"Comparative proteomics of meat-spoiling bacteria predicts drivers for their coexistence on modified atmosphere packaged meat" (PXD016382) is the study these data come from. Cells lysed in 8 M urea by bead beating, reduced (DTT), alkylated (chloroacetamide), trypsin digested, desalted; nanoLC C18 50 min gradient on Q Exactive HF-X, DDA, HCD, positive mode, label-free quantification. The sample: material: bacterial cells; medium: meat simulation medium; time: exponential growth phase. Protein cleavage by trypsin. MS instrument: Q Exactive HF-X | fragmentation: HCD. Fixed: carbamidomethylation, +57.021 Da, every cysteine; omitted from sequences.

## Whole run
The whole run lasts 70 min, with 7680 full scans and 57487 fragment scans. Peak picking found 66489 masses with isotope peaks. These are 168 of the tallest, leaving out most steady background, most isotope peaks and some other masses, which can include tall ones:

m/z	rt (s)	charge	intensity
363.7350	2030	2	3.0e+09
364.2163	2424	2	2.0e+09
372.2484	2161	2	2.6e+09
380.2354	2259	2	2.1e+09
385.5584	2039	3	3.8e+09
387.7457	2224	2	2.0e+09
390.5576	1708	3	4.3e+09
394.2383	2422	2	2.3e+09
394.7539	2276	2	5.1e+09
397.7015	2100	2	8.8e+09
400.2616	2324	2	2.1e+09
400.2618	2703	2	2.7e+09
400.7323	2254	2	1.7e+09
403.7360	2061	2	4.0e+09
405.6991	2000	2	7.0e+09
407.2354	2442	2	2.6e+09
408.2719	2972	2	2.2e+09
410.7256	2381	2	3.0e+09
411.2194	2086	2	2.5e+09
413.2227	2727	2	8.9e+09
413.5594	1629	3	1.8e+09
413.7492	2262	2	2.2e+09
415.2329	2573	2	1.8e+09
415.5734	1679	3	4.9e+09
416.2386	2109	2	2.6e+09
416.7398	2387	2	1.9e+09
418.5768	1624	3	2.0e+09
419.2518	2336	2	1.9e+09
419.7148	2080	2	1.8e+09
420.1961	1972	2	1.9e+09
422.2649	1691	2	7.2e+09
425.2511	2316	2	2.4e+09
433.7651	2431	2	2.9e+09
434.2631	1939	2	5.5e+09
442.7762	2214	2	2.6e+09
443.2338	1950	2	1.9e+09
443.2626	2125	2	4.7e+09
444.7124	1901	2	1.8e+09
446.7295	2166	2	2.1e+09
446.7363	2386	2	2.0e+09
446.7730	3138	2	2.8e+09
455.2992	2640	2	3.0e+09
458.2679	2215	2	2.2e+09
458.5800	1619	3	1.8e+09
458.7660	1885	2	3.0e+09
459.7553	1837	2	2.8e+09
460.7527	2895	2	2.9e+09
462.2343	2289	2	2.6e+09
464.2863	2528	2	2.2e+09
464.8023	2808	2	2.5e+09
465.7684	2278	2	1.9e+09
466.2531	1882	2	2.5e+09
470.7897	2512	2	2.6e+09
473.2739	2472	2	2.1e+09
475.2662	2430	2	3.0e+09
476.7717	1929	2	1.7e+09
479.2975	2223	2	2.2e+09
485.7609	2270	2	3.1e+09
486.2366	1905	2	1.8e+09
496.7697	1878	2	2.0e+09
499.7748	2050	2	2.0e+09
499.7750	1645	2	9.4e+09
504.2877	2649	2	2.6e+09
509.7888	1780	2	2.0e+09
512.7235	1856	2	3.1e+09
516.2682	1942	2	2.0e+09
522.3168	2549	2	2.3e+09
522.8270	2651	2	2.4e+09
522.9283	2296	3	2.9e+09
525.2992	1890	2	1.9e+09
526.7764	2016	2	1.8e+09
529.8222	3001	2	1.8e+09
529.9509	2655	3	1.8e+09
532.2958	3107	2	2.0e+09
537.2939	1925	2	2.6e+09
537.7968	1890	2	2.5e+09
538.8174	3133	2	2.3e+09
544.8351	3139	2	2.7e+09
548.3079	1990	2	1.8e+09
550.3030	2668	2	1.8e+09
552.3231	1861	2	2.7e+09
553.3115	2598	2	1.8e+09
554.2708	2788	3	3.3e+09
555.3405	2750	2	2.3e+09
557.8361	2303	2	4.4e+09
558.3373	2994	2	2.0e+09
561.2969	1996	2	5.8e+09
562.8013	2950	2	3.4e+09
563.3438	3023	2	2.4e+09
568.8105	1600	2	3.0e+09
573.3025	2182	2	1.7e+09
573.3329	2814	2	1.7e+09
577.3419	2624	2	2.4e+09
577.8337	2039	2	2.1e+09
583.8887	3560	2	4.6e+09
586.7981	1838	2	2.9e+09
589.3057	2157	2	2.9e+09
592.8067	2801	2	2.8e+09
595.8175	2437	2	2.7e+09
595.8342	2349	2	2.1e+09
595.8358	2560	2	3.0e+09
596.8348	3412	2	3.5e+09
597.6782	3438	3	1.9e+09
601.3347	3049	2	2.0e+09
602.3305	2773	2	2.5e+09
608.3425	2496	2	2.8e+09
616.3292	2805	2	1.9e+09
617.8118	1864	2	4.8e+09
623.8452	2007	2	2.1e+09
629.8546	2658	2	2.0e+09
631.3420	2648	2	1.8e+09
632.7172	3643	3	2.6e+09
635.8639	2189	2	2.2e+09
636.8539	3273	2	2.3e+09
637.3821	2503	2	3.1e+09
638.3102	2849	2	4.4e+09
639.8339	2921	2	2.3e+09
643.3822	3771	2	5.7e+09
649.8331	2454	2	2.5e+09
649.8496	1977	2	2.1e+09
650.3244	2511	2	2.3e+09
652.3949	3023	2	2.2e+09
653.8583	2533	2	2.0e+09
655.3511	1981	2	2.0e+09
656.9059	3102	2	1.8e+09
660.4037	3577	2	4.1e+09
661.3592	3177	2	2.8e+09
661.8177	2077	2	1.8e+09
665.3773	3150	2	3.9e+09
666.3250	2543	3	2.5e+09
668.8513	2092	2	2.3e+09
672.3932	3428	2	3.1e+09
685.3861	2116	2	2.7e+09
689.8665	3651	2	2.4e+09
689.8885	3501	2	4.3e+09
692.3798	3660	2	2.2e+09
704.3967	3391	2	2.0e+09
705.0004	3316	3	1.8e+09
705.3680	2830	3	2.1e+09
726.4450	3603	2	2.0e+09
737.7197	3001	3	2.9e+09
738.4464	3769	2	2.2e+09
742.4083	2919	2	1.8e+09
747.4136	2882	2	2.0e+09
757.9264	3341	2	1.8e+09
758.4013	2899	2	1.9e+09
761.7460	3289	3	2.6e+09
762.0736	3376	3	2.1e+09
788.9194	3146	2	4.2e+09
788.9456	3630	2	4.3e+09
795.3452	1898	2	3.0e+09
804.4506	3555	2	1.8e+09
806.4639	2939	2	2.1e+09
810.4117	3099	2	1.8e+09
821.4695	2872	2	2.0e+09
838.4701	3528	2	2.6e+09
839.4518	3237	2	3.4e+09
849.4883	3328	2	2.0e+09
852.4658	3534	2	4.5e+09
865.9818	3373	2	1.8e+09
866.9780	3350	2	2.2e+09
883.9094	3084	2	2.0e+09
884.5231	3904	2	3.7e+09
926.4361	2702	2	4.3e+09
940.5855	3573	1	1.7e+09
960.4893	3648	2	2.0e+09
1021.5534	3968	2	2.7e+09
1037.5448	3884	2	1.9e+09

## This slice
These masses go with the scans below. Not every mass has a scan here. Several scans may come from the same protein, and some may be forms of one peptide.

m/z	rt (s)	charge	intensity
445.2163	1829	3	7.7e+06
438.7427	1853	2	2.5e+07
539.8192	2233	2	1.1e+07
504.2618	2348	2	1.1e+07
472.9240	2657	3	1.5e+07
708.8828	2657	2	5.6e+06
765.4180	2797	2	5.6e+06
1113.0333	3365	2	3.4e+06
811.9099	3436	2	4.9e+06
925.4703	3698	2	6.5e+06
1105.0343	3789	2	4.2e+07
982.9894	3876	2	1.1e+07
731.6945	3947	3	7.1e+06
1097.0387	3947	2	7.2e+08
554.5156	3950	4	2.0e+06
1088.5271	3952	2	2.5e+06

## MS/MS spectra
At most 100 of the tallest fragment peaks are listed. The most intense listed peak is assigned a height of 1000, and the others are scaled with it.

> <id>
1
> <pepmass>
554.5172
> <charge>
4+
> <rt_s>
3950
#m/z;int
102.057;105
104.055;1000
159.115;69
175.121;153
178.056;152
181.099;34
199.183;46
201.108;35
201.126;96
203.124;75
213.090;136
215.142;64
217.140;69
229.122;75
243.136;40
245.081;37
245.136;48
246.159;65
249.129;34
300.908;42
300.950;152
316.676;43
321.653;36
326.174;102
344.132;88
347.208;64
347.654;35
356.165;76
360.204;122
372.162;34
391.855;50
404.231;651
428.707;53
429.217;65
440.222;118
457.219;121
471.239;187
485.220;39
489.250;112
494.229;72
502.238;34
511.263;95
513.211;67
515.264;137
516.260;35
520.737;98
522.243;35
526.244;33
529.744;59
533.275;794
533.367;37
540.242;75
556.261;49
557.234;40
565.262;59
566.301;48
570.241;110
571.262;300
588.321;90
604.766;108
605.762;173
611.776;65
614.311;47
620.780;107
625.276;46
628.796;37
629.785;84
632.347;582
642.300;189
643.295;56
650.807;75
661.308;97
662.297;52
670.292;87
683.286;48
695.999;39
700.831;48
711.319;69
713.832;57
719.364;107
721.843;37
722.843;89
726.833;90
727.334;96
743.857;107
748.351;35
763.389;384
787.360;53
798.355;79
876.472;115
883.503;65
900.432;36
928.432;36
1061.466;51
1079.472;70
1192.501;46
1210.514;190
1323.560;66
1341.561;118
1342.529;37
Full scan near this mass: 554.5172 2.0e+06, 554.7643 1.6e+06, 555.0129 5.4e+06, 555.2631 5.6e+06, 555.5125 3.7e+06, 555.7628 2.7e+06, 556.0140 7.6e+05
Fragment matches:
imm E: 102.057
imm M: 104.055
y1: 175.121
a2: 201.108
DL-28 internal: 201.126
PD internal: 213.090
ML-28 internal: 217.140
DL internal: 229.122
ML internal: 245.136
y2: 246.159
y6^2: 316.676
PDL internal: 326.174
b3: 344.132
y3: 347.208
y4: 404.231
PDLN internal: 440.222
b4: 457.219
y5-18: 515.264
y5: 533.275
b5: 571.262
b6-17: 625.276
y6: 632.347
b6: 642.300
y12^2: 650.807
b7-18: 711.319
y14^2: 743.857
y7: 763.389
b8-18: 798.355
y8: 876.472
Possible identities:
* MPDLNASSVEAAMLMVEGTAR and a sodium ion in place of a proton (+21.982 Da), position not fixed by the fragments, probability 0.90
Protein: Large ribosomal subunit protein uL11 (rplK, A0A1D2L494)

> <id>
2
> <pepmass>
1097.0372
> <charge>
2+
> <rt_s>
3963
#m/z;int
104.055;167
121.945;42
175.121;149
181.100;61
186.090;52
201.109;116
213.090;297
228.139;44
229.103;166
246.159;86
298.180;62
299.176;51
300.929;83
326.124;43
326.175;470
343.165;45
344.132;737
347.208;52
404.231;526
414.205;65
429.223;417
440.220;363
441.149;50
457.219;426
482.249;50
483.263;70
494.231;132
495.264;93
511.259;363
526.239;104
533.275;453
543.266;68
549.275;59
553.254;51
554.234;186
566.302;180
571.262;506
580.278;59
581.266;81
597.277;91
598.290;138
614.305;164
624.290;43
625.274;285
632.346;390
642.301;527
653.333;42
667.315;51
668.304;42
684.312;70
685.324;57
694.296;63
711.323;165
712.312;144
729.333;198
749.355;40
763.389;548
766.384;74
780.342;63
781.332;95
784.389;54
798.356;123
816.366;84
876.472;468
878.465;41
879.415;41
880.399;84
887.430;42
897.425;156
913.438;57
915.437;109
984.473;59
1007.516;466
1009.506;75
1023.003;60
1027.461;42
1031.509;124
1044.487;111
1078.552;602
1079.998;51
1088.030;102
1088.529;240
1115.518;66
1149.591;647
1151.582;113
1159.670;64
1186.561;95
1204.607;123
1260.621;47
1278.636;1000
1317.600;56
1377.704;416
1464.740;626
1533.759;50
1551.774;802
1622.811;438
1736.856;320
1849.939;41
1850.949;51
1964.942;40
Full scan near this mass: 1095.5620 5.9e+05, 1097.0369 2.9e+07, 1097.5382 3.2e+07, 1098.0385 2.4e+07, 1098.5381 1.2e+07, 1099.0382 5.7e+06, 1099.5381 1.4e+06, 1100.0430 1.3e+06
Relative to scan 1, this peptide measures about 21.98 Da lighter. Shared peaks include scan 1's y1, y2, y3, y4, y5, y6, y7 and y8.
Fragment matches:
imm M: 104.055
y1: 175.121
NA internal: 186.090
a2: 201.109
PD internal: 213.090
LN internal: 228.139
b2: 229.103
y2: 246.159
LNA internal: 299.176
b3-18: 326.124
PDL internal: 326.175
DLN internal: 343.165
b3: 344.132
y3: 347.208
y4: 404.231
DLNA internal: 414.205
a4: 429.223
PDLN internal: 440.220
b4: 457.219
PDLNA internal: 511.259
y5: 533.275
a5: 543.266
b5-18: 553.254
b5-17: 554.234
b5: 571.262
PDLNAS internal: 598.290
a6: 614.305
b6-18: 624.290
b6-17: 625.274
y6: 632.346
b6: 642.301
b7-18: 711.323
b7-17: 712.312
b7: 729.333
y7: 763.389
b8-18: 798.356
b8: 816.366
y8: 876.472
b9-18: 897.425
b9: 915.437
y9: 1007.516
y20-17^2: 1023.003
b10-17: 1027.461
y20^2: 1031.509
b10: 1044.487
y10: 1078.552
parent-18^2: 1088.030
parent-17^2: 1088.529
b11: 1115.518
y11: 1149.591
b12: 1186.561
y12-18: 1260.621
y12: 1278.636
b13: 1317.600
y13: 1377.704
y14: 1464.740
y15-18: 1533.759
y15: 1551.774
y16: 1622.811
y17: 1736.856
y18: 1849.939
y18 M+1: 1850.949
Possible identities:
* MPDLNASSVEAAMLMVEGTAR, probability 0.99
Protein: Large ribosomal subunit protein uL11 (rplK, A0A1D2L494)

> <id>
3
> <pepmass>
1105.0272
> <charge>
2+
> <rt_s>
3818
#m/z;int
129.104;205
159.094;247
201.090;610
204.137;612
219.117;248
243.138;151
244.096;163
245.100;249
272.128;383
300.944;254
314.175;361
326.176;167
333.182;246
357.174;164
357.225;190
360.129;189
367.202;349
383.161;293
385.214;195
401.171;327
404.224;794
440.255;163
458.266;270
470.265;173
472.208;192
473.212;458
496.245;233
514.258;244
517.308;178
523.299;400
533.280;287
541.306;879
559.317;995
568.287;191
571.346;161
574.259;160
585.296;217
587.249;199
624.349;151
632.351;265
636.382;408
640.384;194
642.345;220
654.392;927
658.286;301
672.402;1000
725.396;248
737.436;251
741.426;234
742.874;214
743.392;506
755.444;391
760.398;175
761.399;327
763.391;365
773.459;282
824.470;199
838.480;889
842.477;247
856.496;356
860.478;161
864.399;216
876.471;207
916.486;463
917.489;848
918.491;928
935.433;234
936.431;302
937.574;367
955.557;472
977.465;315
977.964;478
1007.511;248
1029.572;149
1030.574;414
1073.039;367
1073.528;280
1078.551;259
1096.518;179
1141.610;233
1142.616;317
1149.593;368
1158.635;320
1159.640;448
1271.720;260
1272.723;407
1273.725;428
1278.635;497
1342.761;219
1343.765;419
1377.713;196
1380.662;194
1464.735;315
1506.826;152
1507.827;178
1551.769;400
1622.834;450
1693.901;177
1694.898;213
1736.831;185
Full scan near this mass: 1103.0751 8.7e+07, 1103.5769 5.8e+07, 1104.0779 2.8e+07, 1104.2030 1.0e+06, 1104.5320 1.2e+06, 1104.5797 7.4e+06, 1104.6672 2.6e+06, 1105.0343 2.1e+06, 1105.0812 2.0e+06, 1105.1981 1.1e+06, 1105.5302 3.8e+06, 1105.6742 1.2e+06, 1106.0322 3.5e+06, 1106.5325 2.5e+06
Relative to scan 2, the neutral mass is about 15.98 Da heavier. The peaks in common include scan 2's y10, y11, y12, y13, y14, y15, y16 and y17. Moved by the same mass: that scan's b5 to 587.249, b6 to 658.286.
Fragment matches:
b2: 245.100
b3: 360.129
y4: 404.224
b4: 473.212
y5: 533.280
b5: 587.249
y6: 632.351
b6: 658.286
y7: 763.391
y8: 876.471
y9: 1007.511
parent-64^2: 1073.039
y10: 1078.551
parent-17^2: 1096.518
y11: 1149.593
y12: 1278.635
y13: 1377.713
y14: 1464.735
y15: 1551.769
y16: 1622.834
y17: 1736.831
Possible identities:
* M[Oxidation]PDLNASSVEAAMLMVEGTAR, probability 0.90
Protein: Large ribosomal subunit protein uL11 (rplK, A0A1D2L494)

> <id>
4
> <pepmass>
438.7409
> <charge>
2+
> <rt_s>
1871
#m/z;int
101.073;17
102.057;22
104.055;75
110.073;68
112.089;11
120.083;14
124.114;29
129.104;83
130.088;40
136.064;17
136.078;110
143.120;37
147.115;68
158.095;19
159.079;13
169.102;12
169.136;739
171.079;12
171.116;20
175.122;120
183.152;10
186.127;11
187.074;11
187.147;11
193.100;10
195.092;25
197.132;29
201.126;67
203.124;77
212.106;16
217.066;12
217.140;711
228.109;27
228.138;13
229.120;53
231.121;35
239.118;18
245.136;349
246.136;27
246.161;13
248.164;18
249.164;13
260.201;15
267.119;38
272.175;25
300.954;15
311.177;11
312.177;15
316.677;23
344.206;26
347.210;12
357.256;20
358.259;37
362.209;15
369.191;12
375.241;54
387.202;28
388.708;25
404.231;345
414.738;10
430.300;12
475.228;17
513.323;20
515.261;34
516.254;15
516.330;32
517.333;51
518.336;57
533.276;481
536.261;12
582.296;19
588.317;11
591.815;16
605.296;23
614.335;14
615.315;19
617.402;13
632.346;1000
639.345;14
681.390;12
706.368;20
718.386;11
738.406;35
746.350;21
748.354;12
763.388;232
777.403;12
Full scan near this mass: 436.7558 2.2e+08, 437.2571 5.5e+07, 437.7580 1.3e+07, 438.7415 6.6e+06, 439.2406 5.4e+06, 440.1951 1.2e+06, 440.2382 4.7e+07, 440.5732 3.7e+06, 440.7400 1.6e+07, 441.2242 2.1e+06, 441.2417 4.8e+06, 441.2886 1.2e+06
Against scan 2, the neutral mass is about 1316.59 Da lighter. Recurring here: scan 2's y1, y2, y3, y4, y5, y6 and y7.
Fragment matches:
imm E: 102.057
imm M: 104.055
imm R-17: 112.089
y1-17: 158.095
GT internal: 159.079
y1: 175.122
EG internal: 187.074
VE-28 internal: 201.126
MV-28 internal: 203.124
a2: 217.140
VE internal: 229.120
MV internal: 231.121
b2: 245.136
y2: 246.161
y6^2: 316.677
b3: 344.206
y3: 347.210
y4-17: 387.202
y4: 404.231
y5-18: 515.261
y5-17: 516.254
y5: 533.276
y6-18: 614.335
y6-17: 615.315
y6: 632.346
y7: 763.388
Possible identities:
* LMVEGTAR, probability 0.99
Protein: Large ribosomal subunit protein uL11 (rplK, A0A1D2L494)

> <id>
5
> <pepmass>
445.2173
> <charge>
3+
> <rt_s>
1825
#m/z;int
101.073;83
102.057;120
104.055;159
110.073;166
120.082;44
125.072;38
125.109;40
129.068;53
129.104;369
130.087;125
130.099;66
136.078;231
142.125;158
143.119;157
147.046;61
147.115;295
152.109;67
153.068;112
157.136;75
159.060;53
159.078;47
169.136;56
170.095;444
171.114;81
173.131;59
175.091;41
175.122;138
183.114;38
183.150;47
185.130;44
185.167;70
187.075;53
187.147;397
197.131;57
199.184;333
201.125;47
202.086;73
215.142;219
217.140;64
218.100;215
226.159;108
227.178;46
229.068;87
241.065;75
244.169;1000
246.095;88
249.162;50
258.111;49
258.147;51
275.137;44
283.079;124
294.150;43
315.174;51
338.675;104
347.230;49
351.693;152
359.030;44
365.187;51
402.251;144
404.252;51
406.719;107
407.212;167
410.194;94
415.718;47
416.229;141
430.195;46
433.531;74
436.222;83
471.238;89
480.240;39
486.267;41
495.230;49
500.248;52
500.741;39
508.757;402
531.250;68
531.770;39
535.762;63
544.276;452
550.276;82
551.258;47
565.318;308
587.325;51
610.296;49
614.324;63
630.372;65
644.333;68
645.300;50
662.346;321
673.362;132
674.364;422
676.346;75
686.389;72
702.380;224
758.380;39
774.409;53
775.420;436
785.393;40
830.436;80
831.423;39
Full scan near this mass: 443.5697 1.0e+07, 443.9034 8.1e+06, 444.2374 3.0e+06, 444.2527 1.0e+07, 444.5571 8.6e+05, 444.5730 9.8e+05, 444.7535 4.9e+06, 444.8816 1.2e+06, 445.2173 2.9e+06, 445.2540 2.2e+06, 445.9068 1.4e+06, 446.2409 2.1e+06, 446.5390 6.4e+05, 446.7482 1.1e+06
Fragment matches: none made
Possible identities: unassigned

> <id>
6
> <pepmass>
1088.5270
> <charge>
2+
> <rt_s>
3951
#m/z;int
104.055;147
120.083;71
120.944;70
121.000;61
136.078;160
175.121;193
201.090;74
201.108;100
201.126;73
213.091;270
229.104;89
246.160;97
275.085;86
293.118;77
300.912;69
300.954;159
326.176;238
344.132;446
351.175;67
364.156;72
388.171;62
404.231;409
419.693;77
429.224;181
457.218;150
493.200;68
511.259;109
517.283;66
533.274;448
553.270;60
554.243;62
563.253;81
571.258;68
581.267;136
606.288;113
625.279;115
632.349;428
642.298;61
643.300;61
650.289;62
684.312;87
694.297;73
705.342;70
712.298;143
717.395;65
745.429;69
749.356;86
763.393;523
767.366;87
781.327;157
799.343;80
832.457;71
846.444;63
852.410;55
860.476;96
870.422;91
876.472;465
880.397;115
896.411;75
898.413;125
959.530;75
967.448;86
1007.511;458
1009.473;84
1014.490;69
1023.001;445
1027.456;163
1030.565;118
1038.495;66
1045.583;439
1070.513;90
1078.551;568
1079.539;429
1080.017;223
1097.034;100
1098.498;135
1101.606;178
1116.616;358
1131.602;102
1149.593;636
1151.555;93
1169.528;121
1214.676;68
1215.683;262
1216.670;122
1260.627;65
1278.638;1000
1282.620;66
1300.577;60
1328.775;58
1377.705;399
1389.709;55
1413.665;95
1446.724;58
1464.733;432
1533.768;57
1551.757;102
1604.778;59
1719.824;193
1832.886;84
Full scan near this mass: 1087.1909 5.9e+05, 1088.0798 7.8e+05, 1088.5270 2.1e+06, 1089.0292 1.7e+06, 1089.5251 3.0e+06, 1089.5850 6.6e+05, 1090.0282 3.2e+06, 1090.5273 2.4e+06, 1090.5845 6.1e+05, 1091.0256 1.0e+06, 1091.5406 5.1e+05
Relative to scan 2, this peptide measures about 17.02 Da lighter. Recurring here: that scan's y8, y9, y10, y11, y12, y13, y14 and y15. Shifted by that mass: scan 2's b5 to 554.243, b6 to 625.279, b7 to 712.298, b8 to 799.343, b9 to 898.413.
Fragment matches:
imm M: 104.055
y1: 175.121
EA internal: 201.090
a2: 201.108
PD internal: 213.091
b2: 229.104
y2: 246.160
PDL internal: 326.176
b3: 344.132
y4: 404.231
a4: 429.224
b4: 457.218
y5: 533.274
b5: 554.243
PDLN[Ammonia-loss]AS internal: 581.267
b6: 625.279
y6: 632.349
a7: 684.312
b7-18: 694.297
b7: 712.298
y7: 763.393
b8-18: 781.327
b8: 799.343
y8: 876.472
b9-18: 880.397
b9: 898.413
y9: 1007.511
y20-17^2: 1014.490
y20^2: 1023.001
b10: 1027.456
y10: 1078.551
parent-17^2: 1080.017
b11: 1098.498
y11: 1149.593
b12: 1169.528
y12-18: 1260.627
y12: 1278.638
b13: 1300.577
y13: 1377.705
b14: 1413.665
y14-18: 1446.724
y14: 1464.733
y15-18: 1533.768
y15: 1551.757
y17: 1719.824
Possible identities:
* MPDLN[Ammonia-loss]ASSVEAAMLMVEGTAR, probability 0.65
Protein: Large ribosomal subunit protein uL11 (rplK, A0A1D2L494), if the peptide is right

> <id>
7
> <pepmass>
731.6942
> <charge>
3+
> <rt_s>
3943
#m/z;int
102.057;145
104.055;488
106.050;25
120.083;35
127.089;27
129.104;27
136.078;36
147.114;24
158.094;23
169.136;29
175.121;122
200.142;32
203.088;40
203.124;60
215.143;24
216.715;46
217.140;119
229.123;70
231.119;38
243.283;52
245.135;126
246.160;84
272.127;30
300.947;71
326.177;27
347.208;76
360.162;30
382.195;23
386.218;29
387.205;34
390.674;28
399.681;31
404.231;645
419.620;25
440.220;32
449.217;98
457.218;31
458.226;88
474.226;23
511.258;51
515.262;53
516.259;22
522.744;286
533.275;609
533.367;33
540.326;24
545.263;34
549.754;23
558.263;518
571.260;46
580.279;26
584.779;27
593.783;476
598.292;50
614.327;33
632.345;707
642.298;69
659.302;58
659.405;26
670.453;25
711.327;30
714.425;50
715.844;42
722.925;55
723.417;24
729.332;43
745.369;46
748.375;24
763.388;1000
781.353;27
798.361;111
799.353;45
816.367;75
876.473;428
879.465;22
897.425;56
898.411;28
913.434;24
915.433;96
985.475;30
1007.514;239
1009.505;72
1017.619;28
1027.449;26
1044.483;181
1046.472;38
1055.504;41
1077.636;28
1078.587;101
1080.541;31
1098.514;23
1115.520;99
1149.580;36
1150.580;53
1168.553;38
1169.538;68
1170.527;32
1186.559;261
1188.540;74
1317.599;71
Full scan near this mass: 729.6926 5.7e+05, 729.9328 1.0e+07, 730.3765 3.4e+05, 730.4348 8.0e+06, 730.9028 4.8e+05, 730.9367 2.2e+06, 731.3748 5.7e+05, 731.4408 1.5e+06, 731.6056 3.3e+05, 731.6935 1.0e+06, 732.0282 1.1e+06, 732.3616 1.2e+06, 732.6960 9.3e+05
The same neutral mass as scan 2, in a different charge state and at about the same time. The peaks in common include scan 2's y2, y3, y4, y5, y6, y7, y8 and y9.
Fragment matches:
imm E: 102.057
imm M: 104.055
y1-17: 158.094
y1: 175.121
AM internal: 203.088
MV-28 internal: 203.124
ML-28 internal: 217.140
DL internal: 229.123
MV internal: 231.119
ML internal: 245.135
y2: 246.160
EAA internal: 272.127
PDL internal: 326.177
y3: 347.208
MVE internal: 360.162
y7^2: 382.195
y4-18: 386.218
y4-17: 387.205
y4: 404.231
PDLN internal: 440.220
b4: 457.218
PDLNA internal: 511.258
y5-18: 515.262
y5: 533.275
b5: 571.260
PDLNAS internal: 598.292
y6: 632.345
b6: 642.298
b7-18: 711.327
b7: 729.332
y7: 763.388
b8-18: 798.361
b8: 816.367
y8: 876.473
b9-18: 897.425
b9-17: 898.411
b9: 915.433
y9: 1007.514
b10-17: 1027.449
b10: 1044.483
b11: 1115.520
b12-18: 1168.553
b12-17: 1169.538
b12: 1186.559
b13: 1317.599
Possible identities:
* MPDLNASSVEAAMLMVEGTAR, probability 0.95
Protein: Large ribosomal subunit protein uL11 (rplK, A0A1D2L494)

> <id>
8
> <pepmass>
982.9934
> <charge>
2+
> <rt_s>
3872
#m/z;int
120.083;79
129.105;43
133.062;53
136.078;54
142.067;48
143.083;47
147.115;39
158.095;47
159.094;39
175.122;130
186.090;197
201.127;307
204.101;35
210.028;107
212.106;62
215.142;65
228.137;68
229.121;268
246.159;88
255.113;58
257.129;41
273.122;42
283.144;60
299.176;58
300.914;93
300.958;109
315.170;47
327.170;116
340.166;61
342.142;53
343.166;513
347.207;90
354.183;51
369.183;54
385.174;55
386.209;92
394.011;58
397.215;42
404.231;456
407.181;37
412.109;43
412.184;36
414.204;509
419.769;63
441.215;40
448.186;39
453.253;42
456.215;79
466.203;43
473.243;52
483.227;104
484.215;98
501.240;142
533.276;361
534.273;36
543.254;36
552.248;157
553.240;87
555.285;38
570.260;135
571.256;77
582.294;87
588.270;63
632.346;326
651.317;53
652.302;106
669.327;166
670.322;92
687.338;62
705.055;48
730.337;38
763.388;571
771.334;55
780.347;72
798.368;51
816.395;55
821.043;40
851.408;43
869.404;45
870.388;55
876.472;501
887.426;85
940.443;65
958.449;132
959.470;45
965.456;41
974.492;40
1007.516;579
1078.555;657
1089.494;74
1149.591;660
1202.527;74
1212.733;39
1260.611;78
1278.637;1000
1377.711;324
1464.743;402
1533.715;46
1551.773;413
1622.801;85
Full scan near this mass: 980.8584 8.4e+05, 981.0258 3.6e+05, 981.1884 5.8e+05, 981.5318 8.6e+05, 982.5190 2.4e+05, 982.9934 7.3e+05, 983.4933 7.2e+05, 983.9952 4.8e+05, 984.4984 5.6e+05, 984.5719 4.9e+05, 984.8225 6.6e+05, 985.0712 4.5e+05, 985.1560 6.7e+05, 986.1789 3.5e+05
Relative to scan 2, this peptide measures about 228.09 Da lighter. The peaks in common include that scan's y9, y10, y11, y12, y13, y14, y15 and y16. Moved by the same mass: scan 2's b5 to 343.166 (b3 here), b6 to 414.204 (b4 here), b7 to 501.240 (b5 here), b8 to 588.270 (b6 here), b9 to 687.338 (b7 here).
Fragment matches:
AA internal: 143.083
y1-17: 158.095
y1: 175.122
NA internal: 186.090
a2: 201.127
LN internal: 228.137
b2: 229.121
y2: 246.159
NAS-18 internal: 255.113
NAS internal: 273.122
LNA internal: 299.176
a3: 315.170
b3: 343.166
y3: 347.207
a4: 386.209
y4: 404.231
b4: 414.204
a5: 473.243
b5-18: 483.227
b5-17: 484.215
b5: 501.240
y5: 533.276
b6-18: 570.260
b6: 588.270
y6: 632.346
b7-18: 669.327
b7: 687.338
y7: 763.388
b8-18: 798.368
b9-17: 870.388
y8: 876.472
b9: 887.426
b10-18: 940.443
y9: 1007.516
y10: 1078.555
y11: 1149.591
y12: 1278.637
y13: 1377.711
y14: 1464.743
y15: 1551.773
y16: 1622.801
Possible identities:
* DLNASSVEAAMLMVEGTAR, probability 0.99
Protein: Large ribosomal subunit protein uL11 (rplK, A0A1D2L494)

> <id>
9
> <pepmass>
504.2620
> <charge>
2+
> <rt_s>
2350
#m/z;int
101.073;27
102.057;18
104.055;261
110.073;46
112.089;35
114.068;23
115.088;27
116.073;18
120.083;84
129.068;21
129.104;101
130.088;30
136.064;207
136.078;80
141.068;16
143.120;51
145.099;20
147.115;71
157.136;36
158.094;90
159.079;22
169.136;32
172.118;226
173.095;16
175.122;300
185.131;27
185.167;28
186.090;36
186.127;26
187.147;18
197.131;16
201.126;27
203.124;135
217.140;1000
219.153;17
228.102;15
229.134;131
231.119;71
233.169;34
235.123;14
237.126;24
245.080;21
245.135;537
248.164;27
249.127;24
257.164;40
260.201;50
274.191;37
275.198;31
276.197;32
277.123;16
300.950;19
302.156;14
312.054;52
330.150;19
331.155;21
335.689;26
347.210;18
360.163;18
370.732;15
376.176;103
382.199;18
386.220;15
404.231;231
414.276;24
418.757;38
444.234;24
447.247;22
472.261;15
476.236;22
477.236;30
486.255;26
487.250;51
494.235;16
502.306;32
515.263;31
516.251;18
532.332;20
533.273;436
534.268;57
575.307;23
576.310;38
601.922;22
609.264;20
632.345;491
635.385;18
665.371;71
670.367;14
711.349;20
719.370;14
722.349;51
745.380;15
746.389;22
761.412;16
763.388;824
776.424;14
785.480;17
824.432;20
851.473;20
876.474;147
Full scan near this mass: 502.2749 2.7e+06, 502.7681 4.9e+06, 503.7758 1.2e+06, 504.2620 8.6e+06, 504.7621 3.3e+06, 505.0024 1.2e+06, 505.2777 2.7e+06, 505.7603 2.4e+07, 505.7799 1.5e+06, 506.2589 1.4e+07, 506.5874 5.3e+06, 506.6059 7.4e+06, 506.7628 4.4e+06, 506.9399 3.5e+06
Against scan 4, this peptide measures about 131.04 Da heavier. Recurring here: scan 4's y1, y3, y4, y5, y6 and y7. Moved by the same mass, divided by the ion's charge: that scan's b2 to 376.176 (b3 here), y6^2 to 382.199 (y7^2 here).
Fragment matches:
imm E: 102.057
imm M: 104.055
imm R-17: 112.089
GT-18 internal: 141.068
TA-28 internal: 145.099
y1-17: 158.094
GT internal: 159.079
TA internal: 173.095
y1: 175.122
MV-28 internal: 203.124
a2: 217.140
y2-17: 229.134
MV internal: 231.119
b2: 245.135
y3: 347.210
MVE internal: 360.163
b3: 376.176
y7^2: 382.199
y4-18: 386.220
y4: 404.231
y5-18: 515.263
y5-17: 516.251
y5: 533.273
y6: 632.345
y7-18: 745.380
y7: 763.388
y8: 876.474
Possible identities:
* MLMVEGTAR, probability 0.99
Protein: Large ribosomal subunit protein uL11 (rplK, A0A1D2L494)

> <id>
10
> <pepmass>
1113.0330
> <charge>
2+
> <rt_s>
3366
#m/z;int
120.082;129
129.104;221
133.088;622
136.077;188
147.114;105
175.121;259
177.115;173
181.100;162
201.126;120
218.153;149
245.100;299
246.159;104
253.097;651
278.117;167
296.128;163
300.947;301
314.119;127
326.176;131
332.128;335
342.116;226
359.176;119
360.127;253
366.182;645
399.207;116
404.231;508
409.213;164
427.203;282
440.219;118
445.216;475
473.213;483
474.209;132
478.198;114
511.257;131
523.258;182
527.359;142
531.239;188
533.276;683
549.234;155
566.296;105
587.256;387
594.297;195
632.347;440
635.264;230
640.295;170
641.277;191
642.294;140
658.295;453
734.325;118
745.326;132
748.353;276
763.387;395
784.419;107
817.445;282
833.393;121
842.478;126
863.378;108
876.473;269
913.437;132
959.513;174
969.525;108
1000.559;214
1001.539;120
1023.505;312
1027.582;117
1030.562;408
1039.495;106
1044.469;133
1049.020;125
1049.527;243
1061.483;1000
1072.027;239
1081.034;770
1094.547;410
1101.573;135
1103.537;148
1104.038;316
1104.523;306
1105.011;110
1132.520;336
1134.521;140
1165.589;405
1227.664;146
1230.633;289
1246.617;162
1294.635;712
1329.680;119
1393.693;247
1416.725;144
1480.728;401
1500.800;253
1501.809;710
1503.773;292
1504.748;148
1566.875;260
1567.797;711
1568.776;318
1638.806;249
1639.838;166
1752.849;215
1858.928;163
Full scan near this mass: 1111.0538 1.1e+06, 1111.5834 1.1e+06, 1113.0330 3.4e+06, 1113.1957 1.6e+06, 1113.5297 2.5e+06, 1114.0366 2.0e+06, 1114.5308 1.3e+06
Against scan 3, this peptide measures about 16.01 Da heavier. The peaks in common include scan 3's b4, b5, b6, y4, y5, y6, y7 and y8. Shifted by that mass: that scan's y9 to 1023.505, y10 to 1094.547, y11 to 1165.589, y12 to 1294.635, y14 to 1480.728.
Fragment matches:
y1: 175.121
b2-64: 181.100
b2: 245.100
y2: 246.159
b3-64: 296.128
PDL internal: 326.176
a3: 332.128
b3-18: 342.116
b3: 360.127
y4: 404.231
b4-64: 409.213
PDLN internal: 440.219
a4: 445.216
b4: 473.213
PDLNA internal: 511.257
b5-64: 523.258
y5: 533.276
b5: 587.256
b6-64: 594.297
y6: 632.347
b6-17: 641.277
b6: 658.295
b7: 745.326
y7: 763.387
y8: 876.473
y9-64: 959.513
y9: 1023.505
parent-64^2: 1081.034
y10: 1094.547
parent-18^2: 1104.038
parent-17^2: 1104.523
y11: 1165.589
y12-64: 1230.633
y12: 1294.635
y13: 1393.693
y14-64: 1416.725
y14: 1480.728
y15-64: 1503.773
y16: 1638.806
y17: 1752.849
Possible identities:
* M[Oxidation]PDLNASSVEAAM[Oxidation]LMVEGTAR, probability 0.99
Protein: Large ribosomal subunit protein uL11 (rplK, A0A1D2L494)

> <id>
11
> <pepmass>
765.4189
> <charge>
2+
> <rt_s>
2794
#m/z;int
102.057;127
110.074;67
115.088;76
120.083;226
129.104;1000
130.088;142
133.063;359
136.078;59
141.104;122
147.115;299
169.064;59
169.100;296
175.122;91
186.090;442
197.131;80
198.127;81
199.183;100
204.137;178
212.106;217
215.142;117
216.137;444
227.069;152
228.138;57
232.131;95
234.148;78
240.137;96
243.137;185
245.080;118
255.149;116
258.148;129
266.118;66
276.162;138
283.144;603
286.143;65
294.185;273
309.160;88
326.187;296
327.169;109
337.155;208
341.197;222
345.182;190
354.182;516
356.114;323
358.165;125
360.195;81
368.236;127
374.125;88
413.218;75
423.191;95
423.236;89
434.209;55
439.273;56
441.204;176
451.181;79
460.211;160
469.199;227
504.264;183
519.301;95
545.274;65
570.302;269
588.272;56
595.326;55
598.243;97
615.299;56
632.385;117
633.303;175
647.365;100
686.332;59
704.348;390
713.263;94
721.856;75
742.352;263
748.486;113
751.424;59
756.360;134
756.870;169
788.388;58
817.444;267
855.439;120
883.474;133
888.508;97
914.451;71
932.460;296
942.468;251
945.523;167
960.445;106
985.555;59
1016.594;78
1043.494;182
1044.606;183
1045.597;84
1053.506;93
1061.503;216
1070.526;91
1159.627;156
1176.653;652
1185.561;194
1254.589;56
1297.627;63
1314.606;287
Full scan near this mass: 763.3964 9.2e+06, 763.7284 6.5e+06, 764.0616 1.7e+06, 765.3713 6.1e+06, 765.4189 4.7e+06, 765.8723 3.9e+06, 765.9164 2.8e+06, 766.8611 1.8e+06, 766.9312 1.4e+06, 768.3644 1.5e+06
Fragment matches:
y1: 133.063
b2-17: 169.064
b2: 186.090
AGV internal: 228.138
y2: 232.131
a3: 255.149
b3-17: 266.118
b3: 283.144
PPV internal: 294.185
a4: 326.187
b4-17: 337.155
b4: 354.182
y4: 360.195
b5-17: 434.209
PAPPVG internal: 519.301
y6: 545.274
b7: 647.365
b10-17: 855.439
y10: 883.474
b11: 985.555
y13-17: 1159.627
y13: 1176.653
Possible identities:
* ANPAPPVGPALGQAGVN, probability 0.99
Protein: Large ribosomal subunit protein uL11 (rplK, A0A1D2L494)

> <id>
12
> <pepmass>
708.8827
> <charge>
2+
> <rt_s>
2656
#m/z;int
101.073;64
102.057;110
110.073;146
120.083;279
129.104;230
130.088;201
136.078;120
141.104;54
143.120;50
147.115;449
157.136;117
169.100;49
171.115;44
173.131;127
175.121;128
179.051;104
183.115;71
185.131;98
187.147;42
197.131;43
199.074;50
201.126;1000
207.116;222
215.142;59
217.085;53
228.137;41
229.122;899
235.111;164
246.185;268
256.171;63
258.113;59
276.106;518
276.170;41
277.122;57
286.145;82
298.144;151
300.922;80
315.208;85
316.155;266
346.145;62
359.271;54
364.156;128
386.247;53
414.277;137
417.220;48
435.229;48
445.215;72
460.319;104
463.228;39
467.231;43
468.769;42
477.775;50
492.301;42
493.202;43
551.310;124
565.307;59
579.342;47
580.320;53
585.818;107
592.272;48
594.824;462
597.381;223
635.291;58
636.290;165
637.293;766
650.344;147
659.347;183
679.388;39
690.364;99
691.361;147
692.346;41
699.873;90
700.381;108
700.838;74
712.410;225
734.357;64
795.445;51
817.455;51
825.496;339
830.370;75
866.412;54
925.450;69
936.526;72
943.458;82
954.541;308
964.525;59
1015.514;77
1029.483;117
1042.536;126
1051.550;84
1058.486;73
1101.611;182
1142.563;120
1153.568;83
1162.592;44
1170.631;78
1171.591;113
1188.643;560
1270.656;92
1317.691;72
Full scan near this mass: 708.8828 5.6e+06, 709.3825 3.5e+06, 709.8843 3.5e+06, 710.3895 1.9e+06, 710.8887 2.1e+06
Fragment matches:
imm E: 102.057
imm H: 110.073
imm F: 120.083
y1-18: 129.104
y1-17: 130.088
y1: 147.115
TI-28 internal: 187.147
TI-18 internal: 197.131
ES-18 internal: 199.074
a2: 201.126
SF-28 internal: 207.116
TI internal: 215.142
ES internal: 217.085
b2: 229.122
SF internal: 235.111
y2: 246.185
FE internal: 277.122
b3-18: 298.144
b3: 316.155
ESF-18 internal: 346.145
y3: 359.271
ESF internal: 364.156
a4: 435.229
b4-18: 445.215
y4: 460.319
b4: 463.228
LDHT internal: 467.231
y8-18^2: 468.769
y8^2: 477.775
ESFE internal: 493.202
y9^2: 551.310
y10-18^2: 585.818
b5: 592.272
y10^2: 594.824
y5: 597.381
y11-18^2: 650.344
y11^2: 659.347
parent-18^2: 699.873
parent-18^2 M+1: 700.381
y6: 712.410
y7: 825.496
y8-18: 936.526
y8: 954.541
b9: 1058.486
y9: 1101.611
b10-18: 1153.568
y10-18: 1170.631
b10: 1171.591
y10: 1188.643
b11: 1270.656
y11: 1317.691
Possible identities:
* VESFELDHTIVK, probability 0.99
Protein: S-ribosylhomocysteine lyase (luxS, A0A1D2LQ15)

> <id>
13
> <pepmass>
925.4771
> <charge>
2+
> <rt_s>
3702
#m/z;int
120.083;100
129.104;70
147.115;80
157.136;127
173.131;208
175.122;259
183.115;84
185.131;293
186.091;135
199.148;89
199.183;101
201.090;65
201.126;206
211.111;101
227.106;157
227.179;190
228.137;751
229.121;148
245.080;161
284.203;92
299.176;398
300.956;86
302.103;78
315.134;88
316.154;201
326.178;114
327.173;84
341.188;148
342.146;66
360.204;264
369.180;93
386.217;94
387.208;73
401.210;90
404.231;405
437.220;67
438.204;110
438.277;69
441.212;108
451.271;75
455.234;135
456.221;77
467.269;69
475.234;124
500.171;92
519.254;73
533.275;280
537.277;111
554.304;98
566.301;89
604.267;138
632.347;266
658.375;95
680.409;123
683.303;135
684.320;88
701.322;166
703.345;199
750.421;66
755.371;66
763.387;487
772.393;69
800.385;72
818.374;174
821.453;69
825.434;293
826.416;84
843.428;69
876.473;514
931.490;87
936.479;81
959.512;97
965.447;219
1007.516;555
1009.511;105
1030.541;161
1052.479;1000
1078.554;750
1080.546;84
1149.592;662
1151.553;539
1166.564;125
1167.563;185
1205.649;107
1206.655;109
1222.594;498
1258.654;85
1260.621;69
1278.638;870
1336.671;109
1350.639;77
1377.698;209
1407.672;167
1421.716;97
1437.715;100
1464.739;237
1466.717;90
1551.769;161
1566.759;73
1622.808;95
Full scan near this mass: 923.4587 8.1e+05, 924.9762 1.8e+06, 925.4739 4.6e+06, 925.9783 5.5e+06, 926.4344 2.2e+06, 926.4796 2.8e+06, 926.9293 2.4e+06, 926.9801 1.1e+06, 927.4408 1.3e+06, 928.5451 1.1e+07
Against scan 8, this peptide measures about 115.03 Da lighter. Shared peaks include that scan's y9, y10, y11, y12, y13, y14, y15 and y16. Shifted by that mass: scan 8's b3 to 228.137 (b2 here), b4 to 299.176 (b3 here), b9 to 772.393 (b8 here).
Fragment matches:
y1: 175.122
NA internal: 186.091
EA internal: 201.090
VE-28 internal: 201.126
b2-17: 211.111
b2: 228.137
VE internal: 229.121
b3: 299.176
SVE internal: 316.154
b4-17: 369.180
y4-18: 386.217
y4-17: 387.208
y4: 404.231
b5-18: 455.234
y5: 533.275
b6-18: 554.304
y6: 632.347
b8-17: 755.371
y7: 763.387
b8: 772.393
b9: 843.428
y8: 876.473
y9: 1007.516
y10: 1078.554
y11: 1149.592
y12-18: 1260.621
y12: 1278.638
y13: 1377.698
y14: 1464.739
y15: 1551.769
y16: 1622.808
Possible identities:
* LNASSVEAAMLMVEGTAR, probability 0.99
Protein: Large ribosomal subunit protein uL11 (rplK, A0A1D2L494)

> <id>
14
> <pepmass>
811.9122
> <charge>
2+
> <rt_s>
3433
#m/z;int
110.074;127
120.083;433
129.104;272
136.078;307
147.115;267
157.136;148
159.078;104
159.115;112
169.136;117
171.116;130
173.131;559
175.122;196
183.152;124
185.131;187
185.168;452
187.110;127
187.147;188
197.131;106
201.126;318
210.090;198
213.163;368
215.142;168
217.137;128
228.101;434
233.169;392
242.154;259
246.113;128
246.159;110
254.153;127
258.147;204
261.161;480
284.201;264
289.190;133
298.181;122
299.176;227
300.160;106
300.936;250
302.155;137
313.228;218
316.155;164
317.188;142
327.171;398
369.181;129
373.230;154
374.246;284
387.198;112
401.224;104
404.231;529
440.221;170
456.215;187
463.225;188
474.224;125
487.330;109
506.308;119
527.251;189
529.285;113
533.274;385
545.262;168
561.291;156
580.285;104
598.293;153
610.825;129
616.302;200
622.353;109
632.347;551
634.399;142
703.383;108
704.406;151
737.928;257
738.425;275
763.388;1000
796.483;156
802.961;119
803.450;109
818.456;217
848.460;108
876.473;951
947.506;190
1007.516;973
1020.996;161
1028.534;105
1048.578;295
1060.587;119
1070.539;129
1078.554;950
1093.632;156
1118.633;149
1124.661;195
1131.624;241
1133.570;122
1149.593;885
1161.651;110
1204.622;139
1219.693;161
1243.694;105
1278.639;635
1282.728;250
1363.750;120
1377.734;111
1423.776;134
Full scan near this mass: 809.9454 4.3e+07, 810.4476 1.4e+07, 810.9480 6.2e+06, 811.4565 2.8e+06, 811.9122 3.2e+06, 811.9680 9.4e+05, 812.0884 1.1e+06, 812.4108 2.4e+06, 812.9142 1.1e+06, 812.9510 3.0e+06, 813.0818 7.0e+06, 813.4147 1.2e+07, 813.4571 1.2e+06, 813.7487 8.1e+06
Compared with scan 13, this peptide measures about 227.13 Da lighter. Recurring here: that scan's y5, y6, y7, y8, y9, y10, y11 and y12. Moved by the same mass: that scan's b8 to 545.262 (b6 here), b9 to 616.302 (b7 here).
Fragment matches:
b2: 159.078
y1: 175.122
b3-18: 228.101
b3: 246.113
y2: 246.159
VEA internal: 300.160
SVE internal: 316.155
b4-18: 327.171
y4: 404.231
b5-18: 456.215
b5: 474.224
b6-18: 527.251
y5: 533.274
b6: 545.262
b7-18: 598.293
b7: 616.302
y6: 632.347
y7: 763.388
y8: 876.473
y9: 1007.516
y10: 1078.554
y11: 1149.593
y12: 1278.639
Possible identities:
* ASSVEAAMLMVEGTAR, probability 0.99
Protein: Large ribosomal subunit protein uL11 (rplK, A0A1D2L494)

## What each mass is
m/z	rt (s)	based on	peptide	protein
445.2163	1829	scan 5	no label	-
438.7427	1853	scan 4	LMVEGTAR	rplK
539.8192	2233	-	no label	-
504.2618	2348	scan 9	MLMVEGTAR	rplK
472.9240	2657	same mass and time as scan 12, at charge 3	VESFELDHTIVK	luxS
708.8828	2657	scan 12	VESFELDHTIVK	luxS
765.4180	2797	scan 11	ANPAPPVGPALGQAGVN	rplK
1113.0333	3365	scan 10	M[Oxidation]PDLNASSVEAAM[Oxidation]LMVEGTAR	rplK
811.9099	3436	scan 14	ASSVEAAMLMVEGTAR	rplK
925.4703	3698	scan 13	LNASSVEAAMLMVEGTAR	rplK
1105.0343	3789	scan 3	M[Oxidation]PDLNASSVEAAMLMVEGTAR	rplK
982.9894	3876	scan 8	DLNASSVEAAMLMVEGTAR	rplK
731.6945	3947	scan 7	MPDLNASSVEAAMLMVEGTAR	rplK
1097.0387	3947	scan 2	MPDLNASSVEAAMLMVEGTAR	rplK
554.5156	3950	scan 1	MPDLNASSVEAAMLMVEGTAR and a sodium ion in place of a proton (+21.982 Da), position not fixed by the fragments	rplK
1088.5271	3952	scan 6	MPDLN[Ammonia-loss]ASSVEAAMLMVEGTAR (uncertain)	rplK, if the peptide is right

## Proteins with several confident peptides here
- Scans 1, 2, 3, 4, 7, 8, 9, 10, 11, 13 and 14: 7 peptides of Large ribosomal subunit protein uL11 (rplK, A0A1D2L494). These scans cover residues 18-34 and 113-133 of its 141 residues. Scan 6 may belong here too.